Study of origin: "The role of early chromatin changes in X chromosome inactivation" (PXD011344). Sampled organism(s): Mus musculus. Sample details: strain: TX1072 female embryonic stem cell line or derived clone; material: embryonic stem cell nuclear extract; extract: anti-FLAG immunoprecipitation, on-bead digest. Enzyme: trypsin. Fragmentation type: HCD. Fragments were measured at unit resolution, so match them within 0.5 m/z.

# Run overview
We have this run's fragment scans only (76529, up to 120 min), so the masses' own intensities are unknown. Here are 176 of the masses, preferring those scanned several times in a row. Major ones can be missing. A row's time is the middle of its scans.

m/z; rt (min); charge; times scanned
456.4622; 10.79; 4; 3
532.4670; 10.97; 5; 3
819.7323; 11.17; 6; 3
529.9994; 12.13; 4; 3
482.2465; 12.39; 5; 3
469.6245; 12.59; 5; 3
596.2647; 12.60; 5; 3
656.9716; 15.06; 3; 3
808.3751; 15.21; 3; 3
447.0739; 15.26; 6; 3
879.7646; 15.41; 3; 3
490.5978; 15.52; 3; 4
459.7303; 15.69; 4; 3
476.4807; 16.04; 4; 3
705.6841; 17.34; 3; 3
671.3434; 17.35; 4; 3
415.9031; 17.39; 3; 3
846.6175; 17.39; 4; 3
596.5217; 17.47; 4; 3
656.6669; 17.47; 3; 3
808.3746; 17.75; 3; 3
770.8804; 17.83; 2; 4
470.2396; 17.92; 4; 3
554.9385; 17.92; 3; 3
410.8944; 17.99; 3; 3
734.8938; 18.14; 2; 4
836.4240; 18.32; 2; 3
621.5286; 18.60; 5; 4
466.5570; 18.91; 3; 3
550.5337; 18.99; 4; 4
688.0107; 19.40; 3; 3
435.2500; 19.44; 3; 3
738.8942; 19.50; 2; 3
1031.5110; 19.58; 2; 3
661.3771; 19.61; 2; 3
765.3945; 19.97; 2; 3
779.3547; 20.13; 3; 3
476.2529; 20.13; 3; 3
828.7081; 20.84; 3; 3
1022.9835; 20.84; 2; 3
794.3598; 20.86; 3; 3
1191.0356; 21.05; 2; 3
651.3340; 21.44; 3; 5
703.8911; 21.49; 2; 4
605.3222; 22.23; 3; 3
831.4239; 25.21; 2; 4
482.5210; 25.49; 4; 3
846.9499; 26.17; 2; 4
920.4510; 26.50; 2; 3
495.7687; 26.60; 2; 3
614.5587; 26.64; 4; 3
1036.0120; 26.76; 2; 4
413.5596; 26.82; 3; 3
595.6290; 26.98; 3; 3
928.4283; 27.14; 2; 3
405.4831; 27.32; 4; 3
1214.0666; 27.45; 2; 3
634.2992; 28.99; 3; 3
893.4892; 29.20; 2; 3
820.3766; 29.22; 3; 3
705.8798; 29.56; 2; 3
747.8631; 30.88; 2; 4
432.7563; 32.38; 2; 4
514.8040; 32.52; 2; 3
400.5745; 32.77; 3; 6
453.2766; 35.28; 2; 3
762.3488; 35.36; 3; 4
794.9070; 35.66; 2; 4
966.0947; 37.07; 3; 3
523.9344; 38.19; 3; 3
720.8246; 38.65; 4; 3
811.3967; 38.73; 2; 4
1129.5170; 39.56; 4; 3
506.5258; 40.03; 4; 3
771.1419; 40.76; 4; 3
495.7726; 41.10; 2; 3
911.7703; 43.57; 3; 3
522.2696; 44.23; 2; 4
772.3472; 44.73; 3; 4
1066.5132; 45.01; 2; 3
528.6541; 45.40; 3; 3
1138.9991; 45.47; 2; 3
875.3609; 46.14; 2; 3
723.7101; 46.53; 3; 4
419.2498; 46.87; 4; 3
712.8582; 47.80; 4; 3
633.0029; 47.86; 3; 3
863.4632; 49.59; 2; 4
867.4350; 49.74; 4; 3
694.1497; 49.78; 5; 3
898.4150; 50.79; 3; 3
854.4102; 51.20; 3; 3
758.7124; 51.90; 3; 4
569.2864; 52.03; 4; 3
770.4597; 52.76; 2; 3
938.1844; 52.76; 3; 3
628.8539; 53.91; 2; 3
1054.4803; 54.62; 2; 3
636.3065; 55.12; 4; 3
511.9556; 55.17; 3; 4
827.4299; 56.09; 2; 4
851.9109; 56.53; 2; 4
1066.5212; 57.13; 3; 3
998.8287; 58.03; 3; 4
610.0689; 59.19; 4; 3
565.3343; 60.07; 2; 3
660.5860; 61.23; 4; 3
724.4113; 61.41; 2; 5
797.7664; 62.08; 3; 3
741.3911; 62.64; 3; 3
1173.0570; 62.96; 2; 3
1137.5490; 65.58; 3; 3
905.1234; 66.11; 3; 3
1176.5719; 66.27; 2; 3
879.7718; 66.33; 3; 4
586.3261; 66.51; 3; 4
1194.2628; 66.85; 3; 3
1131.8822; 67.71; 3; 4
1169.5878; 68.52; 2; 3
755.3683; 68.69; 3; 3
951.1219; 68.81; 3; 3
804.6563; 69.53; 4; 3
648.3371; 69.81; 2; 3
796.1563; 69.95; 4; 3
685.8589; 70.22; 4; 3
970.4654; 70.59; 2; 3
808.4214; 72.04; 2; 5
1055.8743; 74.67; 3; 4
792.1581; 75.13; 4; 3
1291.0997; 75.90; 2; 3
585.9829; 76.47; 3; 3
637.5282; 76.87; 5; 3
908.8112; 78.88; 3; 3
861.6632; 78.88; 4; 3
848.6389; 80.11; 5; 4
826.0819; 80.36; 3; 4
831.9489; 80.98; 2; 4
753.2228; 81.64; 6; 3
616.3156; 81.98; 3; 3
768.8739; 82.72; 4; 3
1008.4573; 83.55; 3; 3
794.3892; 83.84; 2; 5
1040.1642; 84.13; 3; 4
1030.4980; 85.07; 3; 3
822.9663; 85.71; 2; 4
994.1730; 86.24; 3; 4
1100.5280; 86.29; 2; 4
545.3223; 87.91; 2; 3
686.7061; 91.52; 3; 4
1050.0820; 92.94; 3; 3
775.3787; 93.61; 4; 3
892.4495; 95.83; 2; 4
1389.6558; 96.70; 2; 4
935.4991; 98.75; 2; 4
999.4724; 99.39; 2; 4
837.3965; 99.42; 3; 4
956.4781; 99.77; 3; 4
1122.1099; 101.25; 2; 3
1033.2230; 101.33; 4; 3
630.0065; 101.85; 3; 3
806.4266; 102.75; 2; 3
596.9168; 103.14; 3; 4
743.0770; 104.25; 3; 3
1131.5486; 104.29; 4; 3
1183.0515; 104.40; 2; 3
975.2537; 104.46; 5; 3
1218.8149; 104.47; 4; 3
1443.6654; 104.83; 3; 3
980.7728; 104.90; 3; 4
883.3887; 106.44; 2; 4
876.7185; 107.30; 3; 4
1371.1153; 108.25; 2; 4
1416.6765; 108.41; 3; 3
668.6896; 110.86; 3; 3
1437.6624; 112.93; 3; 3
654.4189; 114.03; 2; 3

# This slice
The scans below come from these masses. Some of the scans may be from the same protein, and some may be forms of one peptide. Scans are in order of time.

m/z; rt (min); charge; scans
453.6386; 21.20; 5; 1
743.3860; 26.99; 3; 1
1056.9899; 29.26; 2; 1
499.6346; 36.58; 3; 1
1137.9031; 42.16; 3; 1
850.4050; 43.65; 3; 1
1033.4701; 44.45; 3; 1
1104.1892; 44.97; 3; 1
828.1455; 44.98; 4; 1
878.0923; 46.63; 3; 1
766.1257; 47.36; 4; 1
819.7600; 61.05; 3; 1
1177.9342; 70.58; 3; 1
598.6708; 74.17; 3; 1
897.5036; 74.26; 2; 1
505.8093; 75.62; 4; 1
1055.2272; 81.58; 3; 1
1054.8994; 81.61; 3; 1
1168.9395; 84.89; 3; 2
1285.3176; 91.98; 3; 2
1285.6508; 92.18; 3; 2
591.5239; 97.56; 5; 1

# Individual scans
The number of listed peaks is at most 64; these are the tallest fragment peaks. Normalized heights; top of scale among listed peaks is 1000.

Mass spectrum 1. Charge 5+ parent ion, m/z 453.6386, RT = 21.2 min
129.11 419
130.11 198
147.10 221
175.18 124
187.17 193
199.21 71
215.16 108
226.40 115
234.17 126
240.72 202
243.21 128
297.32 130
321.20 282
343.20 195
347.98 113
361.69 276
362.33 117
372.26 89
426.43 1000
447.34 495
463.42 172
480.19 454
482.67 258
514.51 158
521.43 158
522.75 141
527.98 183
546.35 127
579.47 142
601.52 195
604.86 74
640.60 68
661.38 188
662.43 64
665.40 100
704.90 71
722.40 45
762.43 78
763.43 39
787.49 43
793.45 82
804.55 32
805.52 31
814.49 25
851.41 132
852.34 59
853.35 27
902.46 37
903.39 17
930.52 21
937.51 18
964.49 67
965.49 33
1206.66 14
Explained peaks: 147.10 y1, 234.17 y2, 321.20 y3, 665.40 y7, 793.45 y8, 930.52 y9, 343.20 b3, 480.19 b4, 240.72 b4++, 297.32 b5++, 722.40 b6, 361.69 b6++, 851.41 b7, 426.43 b7++, 964.49 b8, 482.67 b8++, 1206.66 b10, 129.11 a1 or y1-H2O, 521.43 y5 or y10-NH3++, 852.34 b7 iso1, 965.49 b8 iso1
Top hit: RADHLEELLEQHKGSSLSSK (99%)
Protein: Centrosomal protein of 131 kDa (Cep131, Q62036)

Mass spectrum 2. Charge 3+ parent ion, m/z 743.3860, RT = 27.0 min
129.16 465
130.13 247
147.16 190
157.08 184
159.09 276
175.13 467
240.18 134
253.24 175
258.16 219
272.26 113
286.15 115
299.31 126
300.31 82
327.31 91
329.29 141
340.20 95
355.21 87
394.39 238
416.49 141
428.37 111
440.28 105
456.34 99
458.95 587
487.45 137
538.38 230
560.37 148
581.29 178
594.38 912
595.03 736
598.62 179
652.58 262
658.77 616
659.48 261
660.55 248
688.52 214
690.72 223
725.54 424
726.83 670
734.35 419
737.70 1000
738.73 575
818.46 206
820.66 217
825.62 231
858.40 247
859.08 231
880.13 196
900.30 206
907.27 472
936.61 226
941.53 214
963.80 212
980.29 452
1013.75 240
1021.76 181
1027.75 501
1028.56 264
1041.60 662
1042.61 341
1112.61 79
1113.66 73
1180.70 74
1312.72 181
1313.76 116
Explained peaks: 175.13 y1, 416.49 y3, 560.37 y5, 394.39 y7++, 594.38 y11++, 880.13 y16++, 936.61 y17++, 980.29 y18++, 428.37 b7++, 1041.60 b9, 1112.61 b10, 1312.72 b12, 907.27 b17++, 963.80 b18++, 1027.75 b19++, 157.08 y1-H2O, 286.15 y2-NH3, 253.24 b2-NH3, 340.20 b3-NH3, 329.29 a3, 458.95 y13+++ or y8++, 737.70 precursor-H2O+++, 1042.61 b9 iso1, 1313.76 b12 iso1
Top hit: IRSLQEQADAAEERAGSLQR (99%)
Protein: Tropomyosin 1, alpha (Tpm1, E9Q455)

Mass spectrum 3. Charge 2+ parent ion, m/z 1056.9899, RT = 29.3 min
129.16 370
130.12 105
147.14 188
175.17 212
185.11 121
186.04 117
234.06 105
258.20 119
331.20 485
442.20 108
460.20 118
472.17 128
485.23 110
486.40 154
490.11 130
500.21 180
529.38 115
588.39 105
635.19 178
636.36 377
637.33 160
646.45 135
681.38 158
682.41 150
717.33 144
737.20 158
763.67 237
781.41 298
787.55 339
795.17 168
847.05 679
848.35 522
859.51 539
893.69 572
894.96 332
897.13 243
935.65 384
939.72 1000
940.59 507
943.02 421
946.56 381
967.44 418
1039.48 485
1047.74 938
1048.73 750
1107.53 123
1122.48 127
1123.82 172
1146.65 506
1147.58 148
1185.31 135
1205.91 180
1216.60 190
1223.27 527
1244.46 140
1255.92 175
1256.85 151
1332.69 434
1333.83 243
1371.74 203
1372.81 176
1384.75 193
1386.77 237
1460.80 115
Explained peaks: 147.14 y1, 234.06 y2, 331.20 y3, 460.20 y4, 588.39 y5, 859.51 y8, 946.56 y9, 1146.65 y11, 1332.69 y12, 1460.80 y13, 490.11 b5, 781.41 b7, 967.44 b8, 129.16 y1-H2O, 442.20 y4-H2O, 472.17 b5-H2O, 635.19 b6-H2O, 1147.58 y11 iso1, 1333.83 y12 iso1
Top hit: SADSEYQWVTSPSSKEPSK (99%)
Protein: Centrosomal protein of 78 kDa (Cep78, Q6IRU7)

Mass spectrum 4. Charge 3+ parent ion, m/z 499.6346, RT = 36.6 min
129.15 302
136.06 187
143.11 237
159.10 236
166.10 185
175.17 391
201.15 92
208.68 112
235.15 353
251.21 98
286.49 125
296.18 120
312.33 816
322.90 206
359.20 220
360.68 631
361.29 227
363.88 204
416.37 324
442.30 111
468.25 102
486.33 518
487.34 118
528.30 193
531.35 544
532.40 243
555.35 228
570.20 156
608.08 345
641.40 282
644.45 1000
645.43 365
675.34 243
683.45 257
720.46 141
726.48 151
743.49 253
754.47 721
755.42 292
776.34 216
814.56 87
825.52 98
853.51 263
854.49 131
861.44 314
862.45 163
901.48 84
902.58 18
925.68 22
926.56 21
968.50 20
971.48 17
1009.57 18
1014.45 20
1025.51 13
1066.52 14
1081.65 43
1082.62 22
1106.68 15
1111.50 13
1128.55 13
Explained peaks: 175.17 y1, 416.37 y3, 208.68 y3++, 531.35 y4, 644.45 y5, 322.90 y5++, 743.49 y6, 814.56 y7, 555.35 b5, 683.45 b6, 754.47 b7, 853.51 b8, 1081.65 b10, 925.68 y8-NH3, 726.48 y6-NH3 or a7, 532.40 y4 iso1, 645.43 y5 iso1, 755.42 b7 iso1, 854.49 b8 iso1, 1082.62 b10 iso1
Top hit: LGRLDQAVLDLKR (98%)
Protein: Protein unc-45 homolog A (Unc45a, Q99KD5)

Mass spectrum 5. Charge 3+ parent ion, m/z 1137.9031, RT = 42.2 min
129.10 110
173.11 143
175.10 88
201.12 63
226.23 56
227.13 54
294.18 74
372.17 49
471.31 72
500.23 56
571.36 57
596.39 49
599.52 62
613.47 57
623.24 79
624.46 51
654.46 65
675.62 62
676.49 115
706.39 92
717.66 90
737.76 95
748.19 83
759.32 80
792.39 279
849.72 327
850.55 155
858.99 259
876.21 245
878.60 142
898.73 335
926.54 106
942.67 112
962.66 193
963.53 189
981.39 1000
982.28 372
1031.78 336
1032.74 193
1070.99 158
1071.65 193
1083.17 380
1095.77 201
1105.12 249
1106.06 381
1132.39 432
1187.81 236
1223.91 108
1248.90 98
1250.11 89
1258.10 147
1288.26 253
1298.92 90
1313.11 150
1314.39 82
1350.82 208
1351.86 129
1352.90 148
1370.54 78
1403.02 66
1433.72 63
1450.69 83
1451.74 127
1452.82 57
Explained peaks: 294.18 y2, 981.39 y18++, 1370.54 y25++, 1070.99 y30+++, 201.12 b2, 571.36 b6, 1450.69 b14, 1223.91 b24++, 1288.26 b25++, 1352.90 b26++, 129.10 y1-H2O, 1433.72 b14-NH3, 173.11 a2 or b4++
Top hit: TVSGPETPEPRPSDPGASSAEQLRKEGNELFK selected as M+1 (85%) or TVSGPETPEPRPSDPGASSAEQLRKEGN(deam)ELFK (5%)
Either deamidation, or the instrument picked a heavier isotope.
Protein: Protein unc-45 homolog A (Unc45a, Q99KD5)

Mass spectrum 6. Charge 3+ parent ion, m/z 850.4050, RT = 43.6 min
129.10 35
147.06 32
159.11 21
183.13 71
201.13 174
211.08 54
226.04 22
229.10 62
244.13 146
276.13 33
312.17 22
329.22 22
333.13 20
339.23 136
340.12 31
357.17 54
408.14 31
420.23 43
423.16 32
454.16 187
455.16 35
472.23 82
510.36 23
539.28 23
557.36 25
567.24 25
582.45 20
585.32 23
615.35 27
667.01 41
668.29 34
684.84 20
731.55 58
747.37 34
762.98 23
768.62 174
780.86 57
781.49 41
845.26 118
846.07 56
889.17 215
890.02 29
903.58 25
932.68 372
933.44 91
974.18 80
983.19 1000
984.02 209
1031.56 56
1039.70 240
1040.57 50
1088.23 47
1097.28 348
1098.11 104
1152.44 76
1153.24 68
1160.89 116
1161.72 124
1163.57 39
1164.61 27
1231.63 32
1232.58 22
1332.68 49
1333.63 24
Explained peaks: 147.06 y1, 333.13 y2, 420.23 y3, 747.37 y6, 903.58 y7, 1031.56 y8, 1231.63 y10, 1332.68 y11, 667.01 y11++, 731.55 y12++, 780.86 y13++, 845.26 y14++, 889.17 y15++, 932.68 y16++, 983.19 y17++, 1039.70 y18++, 1097.28 y19++, 229.10 b2, 357.17 b3, 472.23 b4, 585.32 b5, 129.10 y1-H2O, 974.18 y17-H2O++, 768.62 y20-H2O+++, 339.23 b3-H2O, 454.16 b4-H2O, 567.24 b5-H2O, 668.29 b6-H2O, 201.13 a2, 329.22 a3, 1160.89 y20++ or y9, 159.11 imm W, 1232.58 y10 iso1, 1333.63 y11 iso1
Top hit: EVQDITSSEVETAEQRPTESWK (99%)
Protein: Phostensin (Ppp1r18, Q8BQ30)

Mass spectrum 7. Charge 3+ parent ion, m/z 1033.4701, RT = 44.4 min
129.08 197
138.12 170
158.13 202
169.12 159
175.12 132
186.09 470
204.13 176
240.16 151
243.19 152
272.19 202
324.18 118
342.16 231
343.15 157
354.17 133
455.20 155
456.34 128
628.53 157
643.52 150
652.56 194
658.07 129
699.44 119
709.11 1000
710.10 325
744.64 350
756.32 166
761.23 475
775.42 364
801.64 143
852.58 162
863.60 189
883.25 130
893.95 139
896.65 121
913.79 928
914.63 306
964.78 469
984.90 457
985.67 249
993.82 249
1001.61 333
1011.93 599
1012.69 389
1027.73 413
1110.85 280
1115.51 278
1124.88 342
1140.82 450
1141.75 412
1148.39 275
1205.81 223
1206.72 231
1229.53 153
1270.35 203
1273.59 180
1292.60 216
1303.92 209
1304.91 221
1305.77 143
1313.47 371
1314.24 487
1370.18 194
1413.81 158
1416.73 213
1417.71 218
Explained peaks: none
Top hit: not identified

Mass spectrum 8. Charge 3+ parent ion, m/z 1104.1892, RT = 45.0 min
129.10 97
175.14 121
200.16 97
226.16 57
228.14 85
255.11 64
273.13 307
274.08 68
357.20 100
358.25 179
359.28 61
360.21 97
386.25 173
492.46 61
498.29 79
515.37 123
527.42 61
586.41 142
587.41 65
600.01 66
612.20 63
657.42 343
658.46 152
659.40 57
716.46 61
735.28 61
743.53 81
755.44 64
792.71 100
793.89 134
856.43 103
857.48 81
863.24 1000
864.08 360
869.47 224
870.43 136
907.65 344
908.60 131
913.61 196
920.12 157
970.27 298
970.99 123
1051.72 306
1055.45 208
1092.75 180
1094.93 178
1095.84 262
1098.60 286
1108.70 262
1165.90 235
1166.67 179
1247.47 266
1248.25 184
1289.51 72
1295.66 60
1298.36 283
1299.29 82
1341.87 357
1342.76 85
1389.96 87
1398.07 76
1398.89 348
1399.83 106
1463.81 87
Explained peaks: 175.14 y1, 360.21 y3, 586.41 y5, 657.42 y6, 869.47 y8, 492.46 y9++, 600.01 y11++, 863.24 y16++, 970.27 y18++, 1051.72 y19++, 1165.90 y21++, 1247.47 y22++, 1398.07 y25++, 273.13 b3, 386.25 b4, 515.37 b5, 716.46 b7, 755.44 y7-NH3, 1295.66 y12-H2O, 255.11 b3-H2O, 498.29 b5-NH3, 612.20 b6-NH3, 358.25 a4, 587.41 y5 iso1, 658.46 y6 iso1, 870.43 y8 iso1
Top hit: ASNLENSTYDLYTIPKDADSQNPDAPEGKR selected as M+1 (35%) or ASNLENSTYDLYTIPKDADSQ(deam)NPDAPEGKR (30%) or ASNLENSTYDLYTIPKDADSQN(deam)PDAPEGKR (15%) or anything else (20%)
Protein: Coatomer subunit alpha (Copa, Q8CIE6), if the peptide is right

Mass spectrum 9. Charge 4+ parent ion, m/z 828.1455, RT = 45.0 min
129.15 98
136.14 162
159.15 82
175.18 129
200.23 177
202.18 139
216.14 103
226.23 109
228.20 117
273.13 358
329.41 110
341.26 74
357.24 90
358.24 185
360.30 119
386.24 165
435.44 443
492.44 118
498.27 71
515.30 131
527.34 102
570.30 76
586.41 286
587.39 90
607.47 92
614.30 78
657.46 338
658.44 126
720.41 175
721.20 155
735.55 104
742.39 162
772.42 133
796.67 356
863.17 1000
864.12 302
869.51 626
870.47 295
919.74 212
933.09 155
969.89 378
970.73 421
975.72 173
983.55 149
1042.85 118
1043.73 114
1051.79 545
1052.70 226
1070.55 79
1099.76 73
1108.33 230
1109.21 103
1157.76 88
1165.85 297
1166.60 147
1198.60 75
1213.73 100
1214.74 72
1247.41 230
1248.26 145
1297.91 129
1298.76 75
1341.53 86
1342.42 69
Explained peaks: 175.18 y1, 360.30 y3, 586.41 y5, 657.46 y6, 329.41 y6++, 772.42 y7, 869.51 y8, 435.44 y8++, 983.55 y9, 492.44 y9++, 1198.60 y11, 863.17 y16++, 919.74 y17++, 969.89 y18++, 1051.79 y19++, 1108.33 y20++, 1165.85 y21++, 1247.41 y22++, 1297.91 y23++, 1341.53 y24++, 975.72 y26+++, 159.15 b2, 273.13 b3, 386.24 b4, 515.30 b5, 498.27 b5-NH3, 358.24 a4, 136.14 imm Y, 587.39 y5 iso1, 658.44 y6 iso1, 870.47 y8 iso1
Top hit: ASNLENSTYDLYTIPKDADSQNPDAPEGKR (99%)
Protein: Coatomer subunit alpha (Copa, Q8CIE6)

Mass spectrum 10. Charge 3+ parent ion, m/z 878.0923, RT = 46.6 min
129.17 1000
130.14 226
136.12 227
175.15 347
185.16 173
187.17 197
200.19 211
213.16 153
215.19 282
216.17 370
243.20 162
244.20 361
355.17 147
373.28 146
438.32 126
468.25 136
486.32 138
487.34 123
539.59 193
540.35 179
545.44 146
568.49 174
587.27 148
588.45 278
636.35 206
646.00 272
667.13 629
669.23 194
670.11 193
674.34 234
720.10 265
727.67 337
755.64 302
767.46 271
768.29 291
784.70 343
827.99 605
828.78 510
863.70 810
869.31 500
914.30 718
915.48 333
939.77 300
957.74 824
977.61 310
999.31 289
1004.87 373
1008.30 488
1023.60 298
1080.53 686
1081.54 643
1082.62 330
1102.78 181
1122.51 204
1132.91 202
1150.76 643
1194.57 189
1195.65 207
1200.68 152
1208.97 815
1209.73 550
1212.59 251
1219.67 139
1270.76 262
Explained peaks: 175.15 y1, 545.44 y4, 674.34 y5, 1023.60 y8, 1080.53 y9, 1208.97 y21++, 216.17 b2, 568.49 b10++, 669.23 b12++, 720.10 b13++, 636.35 b6-NH3, 767.46 b14-H2O++
Top hit: SKPNLLEHSESDTLGSDFELQER selected as M+1 (99%)
Protein: Centrosomal protein of 78 kDa (Cep78, Q6IRU7)

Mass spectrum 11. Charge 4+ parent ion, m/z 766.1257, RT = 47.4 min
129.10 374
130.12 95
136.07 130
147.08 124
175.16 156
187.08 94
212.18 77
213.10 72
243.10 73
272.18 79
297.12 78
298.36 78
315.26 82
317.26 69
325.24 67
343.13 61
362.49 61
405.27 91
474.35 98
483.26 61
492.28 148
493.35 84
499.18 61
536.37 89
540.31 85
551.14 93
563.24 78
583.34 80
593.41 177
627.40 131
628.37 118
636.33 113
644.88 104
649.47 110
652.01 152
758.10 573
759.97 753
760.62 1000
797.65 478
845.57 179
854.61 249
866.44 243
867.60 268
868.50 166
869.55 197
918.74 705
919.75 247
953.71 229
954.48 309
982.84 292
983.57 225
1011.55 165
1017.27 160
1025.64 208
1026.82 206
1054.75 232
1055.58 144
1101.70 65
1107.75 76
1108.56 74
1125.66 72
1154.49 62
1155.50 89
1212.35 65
Explained peaks: 175.16 y1, 405.27 y3, 492.28 y4, 593.41 y5, 297.12 y5++, 866.44 y8, 1154.49 y12, 583.34 b10++, 797.65 b14++, 918.74 b16++, 954.48 b17++, 982.84 b18++, 1054.75 b20++, 474.35 y4-H2O, 540.31 b5-H2O, 1017.27 b19-H2O++, 627.40 a6
Top hit: SGQERPAPWRESLVLEAGSGSEGSTSVMR selected as M+1 (90%) or SGQ(deam)ERPAPWRESLVLEAGSGSEGSTSVMR (5%)
Either deamidation, or the instrument picked a heavier isotope.
Protein: Centrosomal protein of 131 kDa (Cep131, Q62036)

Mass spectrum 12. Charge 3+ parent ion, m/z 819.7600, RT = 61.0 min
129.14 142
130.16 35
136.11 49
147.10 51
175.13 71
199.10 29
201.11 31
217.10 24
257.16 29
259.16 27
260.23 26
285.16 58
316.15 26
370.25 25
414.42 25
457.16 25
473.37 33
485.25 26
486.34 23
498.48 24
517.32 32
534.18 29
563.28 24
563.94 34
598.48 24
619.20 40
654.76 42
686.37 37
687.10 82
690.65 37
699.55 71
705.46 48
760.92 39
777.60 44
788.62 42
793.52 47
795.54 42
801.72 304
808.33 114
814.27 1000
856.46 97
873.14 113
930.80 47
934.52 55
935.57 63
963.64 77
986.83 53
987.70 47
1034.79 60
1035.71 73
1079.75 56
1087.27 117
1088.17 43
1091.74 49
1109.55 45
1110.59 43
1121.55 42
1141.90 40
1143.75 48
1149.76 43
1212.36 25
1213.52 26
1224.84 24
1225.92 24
Explained peaks: 175.13 y1, 705.46 y7, 963.64 y9, 801.72 y14++, 1087.27 y19++, 285.16 b2, 485.25 b4, 598.48 b5, 856.46 b7, 1091.74 b19++, 259.16 y2-NH3
Top hit: QRAELEELRQQLEESSAALTR (99%)
Protein: Centrosomal protein of 131 kDa (Cep131, Q62036)

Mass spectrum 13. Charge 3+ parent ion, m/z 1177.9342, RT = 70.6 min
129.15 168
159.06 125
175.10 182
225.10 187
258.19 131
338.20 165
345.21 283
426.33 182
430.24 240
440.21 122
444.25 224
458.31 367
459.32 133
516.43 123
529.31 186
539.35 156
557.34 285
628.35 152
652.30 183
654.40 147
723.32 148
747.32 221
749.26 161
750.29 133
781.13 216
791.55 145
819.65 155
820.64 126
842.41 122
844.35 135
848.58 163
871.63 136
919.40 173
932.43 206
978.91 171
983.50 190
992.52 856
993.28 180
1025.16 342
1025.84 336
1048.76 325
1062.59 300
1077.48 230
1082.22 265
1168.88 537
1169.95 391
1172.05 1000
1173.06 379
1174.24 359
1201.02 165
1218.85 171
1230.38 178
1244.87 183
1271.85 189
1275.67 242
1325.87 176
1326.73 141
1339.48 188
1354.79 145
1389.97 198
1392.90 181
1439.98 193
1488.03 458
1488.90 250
Explained peaks: 747.32 y6, 516.43 y8++, 781.13 y13++, 932.43 y16++, 1339.48 y23++, 1389.97 y24++, 1488.03 y26++, 992.52 y26+++, 1025.16 y27+++, 1082.22 y29+++, 345.21 b4, 458.31 b5, 557.34 b6, 654.40 b7, 1392.90 b26++, 129.15 y1-H2O, 440.21 b5-H2O, 539.35 b6-H2O, 430.24 a5, 529.31 a6, 1172.05 precursor-H2O+++, 159.06 imm W, 459.32 b5 iso1
Top hit: LSSGIVPVTKEVQDITSSEVETAEQRPTESWK selected as M+1 (80%) or anything else (20%)
Protein: Phostensin (Ppp1r18, Q8BQ30), if the peptide is right

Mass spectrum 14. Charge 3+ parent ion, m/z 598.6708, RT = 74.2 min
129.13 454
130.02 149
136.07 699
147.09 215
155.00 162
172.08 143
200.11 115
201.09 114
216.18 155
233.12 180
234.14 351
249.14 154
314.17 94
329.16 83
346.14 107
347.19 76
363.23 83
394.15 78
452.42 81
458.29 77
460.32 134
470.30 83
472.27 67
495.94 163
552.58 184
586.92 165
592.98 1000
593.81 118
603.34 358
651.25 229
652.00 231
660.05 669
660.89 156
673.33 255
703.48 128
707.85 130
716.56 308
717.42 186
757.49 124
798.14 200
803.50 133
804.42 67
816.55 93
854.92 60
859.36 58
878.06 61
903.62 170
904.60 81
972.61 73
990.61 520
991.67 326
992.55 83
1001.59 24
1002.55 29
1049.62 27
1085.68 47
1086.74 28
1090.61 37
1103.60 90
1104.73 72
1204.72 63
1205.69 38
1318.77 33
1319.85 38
Explained peaks: 147.09 y1, 234.14 y2, 460.32 y4, 703.48 y6, 816.55 y7, 903.62 y8, 452.42 y8++, 990.61 y9, 495.94 y9++, 1103.60 y10, 552.58 y10++, 1204.72 y11, 603.34 y11++, 1318.77 y12, 660.05 y12++, 716.56 y13++, 798.14 y14++, 200.11 b2, 363.23 b3, 129.13 y1-H2O, 216.18 y2-H2O, 329.16 y3-H2O, 972.61 y9-H2O, 1085.68 y10-H2O, 458.29 b4-H2O, 673.33 b6-H2O, 172.08 a2, 346.14 b3-NH3 or b6++, 592.98 precursor-H2O+++, 136.07 imm Y, 904.60 y8 iso1, 991.67 y9 iso1, 1086.74 y10-H2O iso1, 1104.73 y10 iso1, 1205.69 y11 iso1
Top hit: QAYLNTISSLKDLISK (98%)
Protein: A-kinase anchor protein 9 (Akap9, Q70FJ1)

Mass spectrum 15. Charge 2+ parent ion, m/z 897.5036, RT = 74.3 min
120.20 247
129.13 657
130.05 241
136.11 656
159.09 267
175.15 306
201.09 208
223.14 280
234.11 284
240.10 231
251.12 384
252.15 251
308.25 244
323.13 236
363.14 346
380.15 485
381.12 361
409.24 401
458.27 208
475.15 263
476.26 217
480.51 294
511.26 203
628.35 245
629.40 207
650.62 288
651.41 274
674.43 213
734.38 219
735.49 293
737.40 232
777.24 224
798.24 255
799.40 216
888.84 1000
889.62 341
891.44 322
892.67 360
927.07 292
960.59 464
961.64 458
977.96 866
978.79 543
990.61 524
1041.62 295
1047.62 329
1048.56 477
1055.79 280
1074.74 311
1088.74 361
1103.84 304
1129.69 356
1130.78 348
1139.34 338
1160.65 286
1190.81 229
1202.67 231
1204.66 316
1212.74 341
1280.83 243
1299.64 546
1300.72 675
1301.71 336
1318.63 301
Same neutral mass as scan 14, in a different charge state and at about the same time. Shared peaks include that scan's b3, y2, y9, y10, y11, y12 and y14++.
Explained peaks: 234.11 y2, 990.61 y9, 1103.84 y10, 1204.66 y11, 1318.63 y12, 798.24 y14++, 363.14 b3, 891.44 b8, 129.13 y1-H2O, 458.27 b4-H2O, 674.43 b6-NH3, 1202.67 b11-NH3, 888.84 precursor-H2O++, 136.11 imm Y
Top hit: QAYLNTISSLKDLISK (99%)
Protein: A-kinase anchor protein 9 (Akap9, Q70FJ1)

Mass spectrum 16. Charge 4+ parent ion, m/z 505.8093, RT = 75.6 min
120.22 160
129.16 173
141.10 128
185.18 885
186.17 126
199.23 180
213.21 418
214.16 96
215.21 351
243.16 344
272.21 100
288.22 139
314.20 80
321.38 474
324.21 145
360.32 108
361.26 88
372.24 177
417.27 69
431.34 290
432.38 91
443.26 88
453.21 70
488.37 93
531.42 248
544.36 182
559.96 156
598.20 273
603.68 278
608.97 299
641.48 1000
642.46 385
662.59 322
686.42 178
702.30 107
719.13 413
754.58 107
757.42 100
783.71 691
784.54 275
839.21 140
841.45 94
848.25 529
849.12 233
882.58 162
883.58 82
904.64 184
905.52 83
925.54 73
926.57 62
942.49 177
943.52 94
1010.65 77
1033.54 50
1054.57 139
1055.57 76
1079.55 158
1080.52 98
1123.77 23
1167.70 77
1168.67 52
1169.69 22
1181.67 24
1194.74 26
Explained peaks: 360.32 y3, 431.34 y4, 544.36 y5, 641.48 y6, 321.38 y6++, 754.58 y7, 882.58 y8, 1123.77 y10, 1194.74 y11, 598.20 y11++, 662.59 y12++, 719.13 y13++, 783.71 y14++, 848.25 y15++, 904.64 y16++, 603.68 y16+++, 213.21 b2, 129.16 y1-H2O, 839.21 y15-H2O++, 185.18 a2, 432.38 y4 iso1, 642.46 y6 iso1, 883.58 y8 iso1
Top hit: VLLEELEALKQLPLAGRK (99%)
Protein: A-kinase anchor protein 9 (Akap9, Q70FJ1)

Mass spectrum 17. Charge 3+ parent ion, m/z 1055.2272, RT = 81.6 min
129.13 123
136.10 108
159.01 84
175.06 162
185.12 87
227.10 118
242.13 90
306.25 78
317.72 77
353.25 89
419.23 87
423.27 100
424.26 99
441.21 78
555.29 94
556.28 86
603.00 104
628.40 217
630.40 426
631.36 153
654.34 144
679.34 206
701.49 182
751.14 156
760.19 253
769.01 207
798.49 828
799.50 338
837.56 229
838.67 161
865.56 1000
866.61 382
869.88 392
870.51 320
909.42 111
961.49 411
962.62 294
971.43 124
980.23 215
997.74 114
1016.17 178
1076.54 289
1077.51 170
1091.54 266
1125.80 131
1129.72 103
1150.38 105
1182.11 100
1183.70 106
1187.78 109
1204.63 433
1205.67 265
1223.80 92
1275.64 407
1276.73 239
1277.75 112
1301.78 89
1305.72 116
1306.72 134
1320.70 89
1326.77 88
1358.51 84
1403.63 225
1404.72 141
Explained peaks: 175.06 y1, 306.25 y2, 419.23 y3, 630.40 y5, 701.49 y6, 798.49 y7, 961.49 y8, 1076.54 y9, 1204.63 y10, 1275.64 y11, 1403.63 y12, 353.25 b3, 679.34 b7, 865.56 b9, 1091.54 b11, 1305.72 b13, 760.19 b15++, 1187.78 b12-NH3, 751.14 b15-H2O++, 1306.72 b25-H2O++, 129.13 a1, 837.56 a9, 603.00 b12++ or y10++, 980.23 b19++ or y17++, 136.10 imm Y, 631.36 y5 iso1, 799.50 y7 iso1, 866.61 b9 iso1, 1077.51 y9 iso1, 1205.67 y10 iso1, 1276.73 y11 iso1, 1404.72 y12 iso1
Top hit: RPVVGAVSVPELTNVQLQAQDYPAPNIMR selected as M+1 (30%) or RPVVGAVSVPELTNVQLQAQ(deam)DYPAPNIMR (25%) or RPVVGAVSVPELTN(deam)VQLQAQDYPAPNIMR (10%) or RPVVGAVSVPELTNVQLQ(deam)AQDYPAPNIMR (5%) or anything else (30%)
Protein: Tyrosine-protein phosphatase non-receptor type 21 (Ptpn21, Q62136), if the peptide is right

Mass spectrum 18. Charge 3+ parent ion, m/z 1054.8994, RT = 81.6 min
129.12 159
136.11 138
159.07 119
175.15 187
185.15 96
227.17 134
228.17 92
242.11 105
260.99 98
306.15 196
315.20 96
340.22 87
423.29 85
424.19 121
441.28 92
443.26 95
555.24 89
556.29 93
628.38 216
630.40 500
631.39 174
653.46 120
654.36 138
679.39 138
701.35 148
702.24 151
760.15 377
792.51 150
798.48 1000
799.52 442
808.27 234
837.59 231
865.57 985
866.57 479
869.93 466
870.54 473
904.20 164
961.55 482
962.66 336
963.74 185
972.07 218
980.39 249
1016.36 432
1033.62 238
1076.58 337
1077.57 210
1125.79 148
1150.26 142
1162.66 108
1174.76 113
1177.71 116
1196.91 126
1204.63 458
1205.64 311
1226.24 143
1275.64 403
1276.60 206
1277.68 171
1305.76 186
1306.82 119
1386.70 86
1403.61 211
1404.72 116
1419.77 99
Explained peaks: 175.15 y1, 306.15 y2, 630.40 y5, 701.35 y6, 798.48 y7, 961.55 y8, 1076.58 y9, 1204.63 y10, 1275.64 y11, 1403.61 y12, 679.39 b7, 340.22 b7++, 865.57 b9, 1305.76 b13, 653.46 b13++, 1419.77 b14, 760.15 b15++, 1386.70 y12-NH3, 129.12 a1, 837.59 a9, 980.39 b19++ or y17++, 136.11 imm Y, 631.39 y5 iso1, 799.52 y7 iso1, 866.57 b9 iso1, 1077.57 y9 iso1, 1205.64 y10 iso1, 1276.60 y11 iso1, 1306.82 b13 iso1, 1404.72 y12 iso1
Top hit: RPVVGAVSVPELTNVQLQAQDYPAPNIMR (99%)
Protein: Tyrosine-protein phosphatase non-receptor type 21 (Ptpn21, Q62136)

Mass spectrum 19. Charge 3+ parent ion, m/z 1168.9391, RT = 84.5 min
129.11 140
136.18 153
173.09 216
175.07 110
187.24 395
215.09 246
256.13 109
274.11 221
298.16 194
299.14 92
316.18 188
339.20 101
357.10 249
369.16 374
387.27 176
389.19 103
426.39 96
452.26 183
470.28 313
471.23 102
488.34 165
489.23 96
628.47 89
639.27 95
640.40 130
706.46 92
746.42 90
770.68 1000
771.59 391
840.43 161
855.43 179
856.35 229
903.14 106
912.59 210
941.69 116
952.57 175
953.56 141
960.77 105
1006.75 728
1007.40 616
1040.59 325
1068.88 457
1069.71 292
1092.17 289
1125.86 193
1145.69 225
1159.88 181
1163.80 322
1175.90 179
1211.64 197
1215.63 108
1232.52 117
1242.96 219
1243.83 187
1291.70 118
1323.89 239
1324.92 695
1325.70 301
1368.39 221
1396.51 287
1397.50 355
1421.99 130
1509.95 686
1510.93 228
Explained peaks: 175.07 y1, 746.42 y8, 770.68 y15++, 855.43 y17++, 1068.88 y21++, 1175.90 y23++, 1211.64 y24++, 1396.51 y28++, 1006.75 y30+++, 1040.59 y31+++, 215.09 b2, 316.18 b3, 387.27 b4, 488.34 b5, 903.14 y18-H2O++, 298.16 b3-H2O, 369.16 b4-H2O, 470.28 b5-H2O, 840.43 b9-H2O, 187.24 a2, 471.23 b5-H2O iso1
Top hit: TITATPEGSPEAVDLSLIGLPPPMSQRPGSASATR (90%)
Protein: Centrosomal protein of 131 kDa (Cep131, Q62036)

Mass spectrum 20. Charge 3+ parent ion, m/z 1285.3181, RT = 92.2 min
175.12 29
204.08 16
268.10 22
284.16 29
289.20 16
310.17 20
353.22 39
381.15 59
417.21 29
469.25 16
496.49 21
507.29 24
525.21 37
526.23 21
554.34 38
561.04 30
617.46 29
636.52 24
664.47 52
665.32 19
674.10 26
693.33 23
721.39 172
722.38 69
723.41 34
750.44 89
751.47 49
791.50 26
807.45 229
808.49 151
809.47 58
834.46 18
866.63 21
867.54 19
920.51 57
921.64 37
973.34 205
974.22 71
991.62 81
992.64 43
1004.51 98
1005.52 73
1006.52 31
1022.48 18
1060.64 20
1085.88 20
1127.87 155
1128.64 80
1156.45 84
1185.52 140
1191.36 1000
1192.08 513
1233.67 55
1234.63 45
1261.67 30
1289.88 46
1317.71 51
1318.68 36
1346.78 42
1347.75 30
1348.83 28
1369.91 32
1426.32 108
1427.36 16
Explained peaks: 175.12 y1, 289.20 y2, 417.21 y3, 554.34 y4, 750.44 y6, 807.45 y7, 920.51 y8, 991.62 y9, 496.49 y9++, 1233.67 y11, 617.46 y11++, 1346.78 y12, 973.34 y18++, 1127.87 y21++, 1156.45 y22++, 1192.08 y23++, 284.16 b3, 381.15 b4, 664.47 b7, 721.39 b8, 1004.51 b11, 665.32 b7 iso1, 722.38 b8 iso1, 751.47 y6 iso1, 921.64 y8 iso1, 992.64 y9 iso1, 1005.52 b11 iso1, 1234.63 y11 iso1, 1347.75 y12 iso1
Top hit: LGLPPGEGSPVPGNAEAGPPDPDESAVLLEAIGPVHQNR (99%)
Protein: Phostensin (Ppp1r18, Q8BQ30)

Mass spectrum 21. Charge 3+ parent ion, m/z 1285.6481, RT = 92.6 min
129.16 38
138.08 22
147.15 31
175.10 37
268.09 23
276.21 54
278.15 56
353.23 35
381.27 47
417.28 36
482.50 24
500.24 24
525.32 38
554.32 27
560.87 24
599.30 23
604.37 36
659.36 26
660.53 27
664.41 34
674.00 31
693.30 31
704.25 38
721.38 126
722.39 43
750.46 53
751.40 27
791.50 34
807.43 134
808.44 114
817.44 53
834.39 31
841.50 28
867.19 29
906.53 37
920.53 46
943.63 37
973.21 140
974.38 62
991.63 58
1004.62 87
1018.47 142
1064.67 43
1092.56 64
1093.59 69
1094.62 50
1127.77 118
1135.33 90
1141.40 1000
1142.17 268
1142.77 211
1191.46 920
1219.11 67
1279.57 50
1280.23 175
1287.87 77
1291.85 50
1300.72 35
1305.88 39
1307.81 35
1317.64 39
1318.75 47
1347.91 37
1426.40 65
Relative to scan 20, this peptide measures about 0.99 Da heavier. The peaks in common include that scan's y3, y4, y6, y7, y8, y9, y18++ and y21++.
Explained peaks: 175.10 y1, 417.28 y3, 554.32 y4, 750.46 y6, 807.43 y7, 920.53 y8, 991.63 y9, 560.87 y10++, 674.00 y12++, 867.19 y16++, 973.21 y18++, 1127.77 y21++, 1291.85 y25++, 1426.40 y28++, 381.27 b4, 664.41 b7, 721.38 b8, 1004.62 b11, 1191.46 y36+++ or y23++, 722.39 b8 iso1, 751.40 y6 iso1
Top hit: LGLPPGEGSPVPGN(deam)AEAGPPDPDESAVLLEAIGPVHQNR (65%) or LGLPPGEGSPVPGNAEAGPPDPDESAVLLEAIGPVHQNR selected as M+1 (25%)
Either deamidation, or the instrument picked a heavier isotope.
Protein: Phostensin (Ppp1r18, Q8BQ30)

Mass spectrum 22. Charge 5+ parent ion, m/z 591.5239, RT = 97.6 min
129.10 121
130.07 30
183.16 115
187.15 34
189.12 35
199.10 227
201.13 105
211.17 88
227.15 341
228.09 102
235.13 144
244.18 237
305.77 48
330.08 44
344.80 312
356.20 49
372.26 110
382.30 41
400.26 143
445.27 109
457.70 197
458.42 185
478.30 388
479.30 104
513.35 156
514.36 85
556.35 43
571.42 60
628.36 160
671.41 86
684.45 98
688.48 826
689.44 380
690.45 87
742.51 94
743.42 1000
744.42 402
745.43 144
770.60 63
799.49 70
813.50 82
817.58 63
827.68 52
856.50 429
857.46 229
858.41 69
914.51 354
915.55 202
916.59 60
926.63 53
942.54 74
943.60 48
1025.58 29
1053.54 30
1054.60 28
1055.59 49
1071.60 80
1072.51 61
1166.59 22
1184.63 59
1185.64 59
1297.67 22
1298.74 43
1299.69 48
Explained peaks: 244.18 y2, 478.30 y4, 688.48 y6, 344.80 y6++, 817.58 y7, 914.51 y8, 457.70 y8++, 400.26 b4, 513.35 b5, 628.36 b6, 743.42 b7, 856.50 b8, 1185.64 b11, 1298.74 b12, 770.60 b14++, 129.10 y1-H2O, 227.15 y2-NH3, 671.41 y6-NH3, 799.49 y7-H2O, 1025.58 y9-H2O, 926.63 y16-H2O++, 211.17 b2-NH3, 382.30 b4-H2O, 372.26 b7++ or a4, 479.30 y4 iso1, 689.44 y6 iso1, 744.42 b7 iso1, 857.46 b8 iso1, 915.55 y8 iso1
Top hit: ARATLDDLLDTLKLLEEEPEPLPHPK (99%)
Protein: Centrosomal protein of 131 kDa (Cep131, Q62036)

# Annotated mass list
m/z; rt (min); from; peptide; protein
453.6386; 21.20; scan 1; RADHLEELLEQHKGSSLSSK; Cep131
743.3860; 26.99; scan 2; IRSLQEQADAAEERAGSLQR; Tpm1
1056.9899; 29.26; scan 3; SADSEYQWVTSPSSKEPSK; Cep78
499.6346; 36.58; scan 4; LGRLDQAVLDLKR; Unc45a
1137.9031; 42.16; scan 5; TVSGPETPEPRPSDPGASSAEQLRKEGNELFK selected as M+1; Unc45a
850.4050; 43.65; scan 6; EVQDITSSEVETAEQRPTESWK; Ppp1r18
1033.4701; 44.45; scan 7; unknown; -
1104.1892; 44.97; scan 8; ASNLENSTYDLYTIPKDADSQNPDAPEGKR selected as M+1 (only a guess); Copa, if the peptide is right
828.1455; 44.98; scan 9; ASNLENSTYDLYTIPKDADSQNPDAPEGKR; Copa
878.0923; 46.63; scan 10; SKPNLLEHSESDTLGSDFELQER selected as M+1; Cep78
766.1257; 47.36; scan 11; SGQERPAPWRESLVLEAGSGSEGSTSVMR selected as M+1; Cep131
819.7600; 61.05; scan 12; QRAELEELRQQLEESSAALTR; Cep131
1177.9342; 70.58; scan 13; LSSGIVPVTKEVQDITSSEVETAEQRPTESWK selected as M+1 (uncertain); Ppp1r18, if the peptide is right
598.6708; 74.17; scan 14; QAYLNTISSLKDLISK; Akap9
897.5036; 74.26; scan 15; QAYLNTISSLKDLISK; Akap9
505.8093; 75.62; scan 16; VLLEELEALKQLPLAGRK; Akap9
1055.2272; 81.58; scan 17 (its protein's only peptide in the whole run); RPVVGAVSVPELTNVQLQAQDYPAPNIMR selected as M+1 (only a guess); Ptpn21, if the peptide is right (rests on one peptide)
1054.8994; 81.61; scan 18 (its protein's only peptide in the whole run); RPVVGAVSVPELTNVQLQAQDYPAPNIMR; Ptpn21 (rests on one peptide)
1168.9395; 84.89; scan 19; TITATPEGSPEAVDLSLIGLPPPMSQRPGSASATR; Cep131
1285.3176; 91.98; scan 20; LGLPPGEGSPVPGNAEAGPPDPDESAVLLEAIGPVHQNR; Ppp1r18
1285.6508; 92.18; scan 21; LGLPPGEGSPVPGN(deam)AEAGPPDPDESAVLLEAIGPVHQNR (uncertain); Ppp1r18
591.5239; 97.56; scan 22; ARATLDDLLDTLKLLEEEPEPLPHPK; Cep131

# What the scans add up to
- Scans 1, 11, 12, 19 and 22: 5 peptides of Centrosomal protein of 131 kDa (Cep131, Q62036). These scans cover residues 6-40, 438-463, 524-552, 791-811 and 1041-1060 of its 1060 residues.
- Scans 3 and 10: 2 peptides of Centrosomal protein of 78 kDa (Cep78, Q6IRU7). These scans cover residues 320-338 and 760-782 of its 790 residues.
- Scans 4 and 5: 2 peptides of Protein unc-45 homolog A (Unc45a, Q99KD5). These scans cover residues 2-33 and 105-117 of its 944 residues.
- Scans 6, 20 and 21: 2 peptides of Phostensin (Ppp1r18, Q8BQ30). These scans cover residues 51-89 and 293-314 of its 594 residues. Scan 13 may belong here too.
- Scans 14, 15 and 16: 2 peptides of A-kinase anchor protein 9 (Akap9, Q70FJ1). These scans cover residues 1616-1633 and 2882-2897 of its 3797 residues.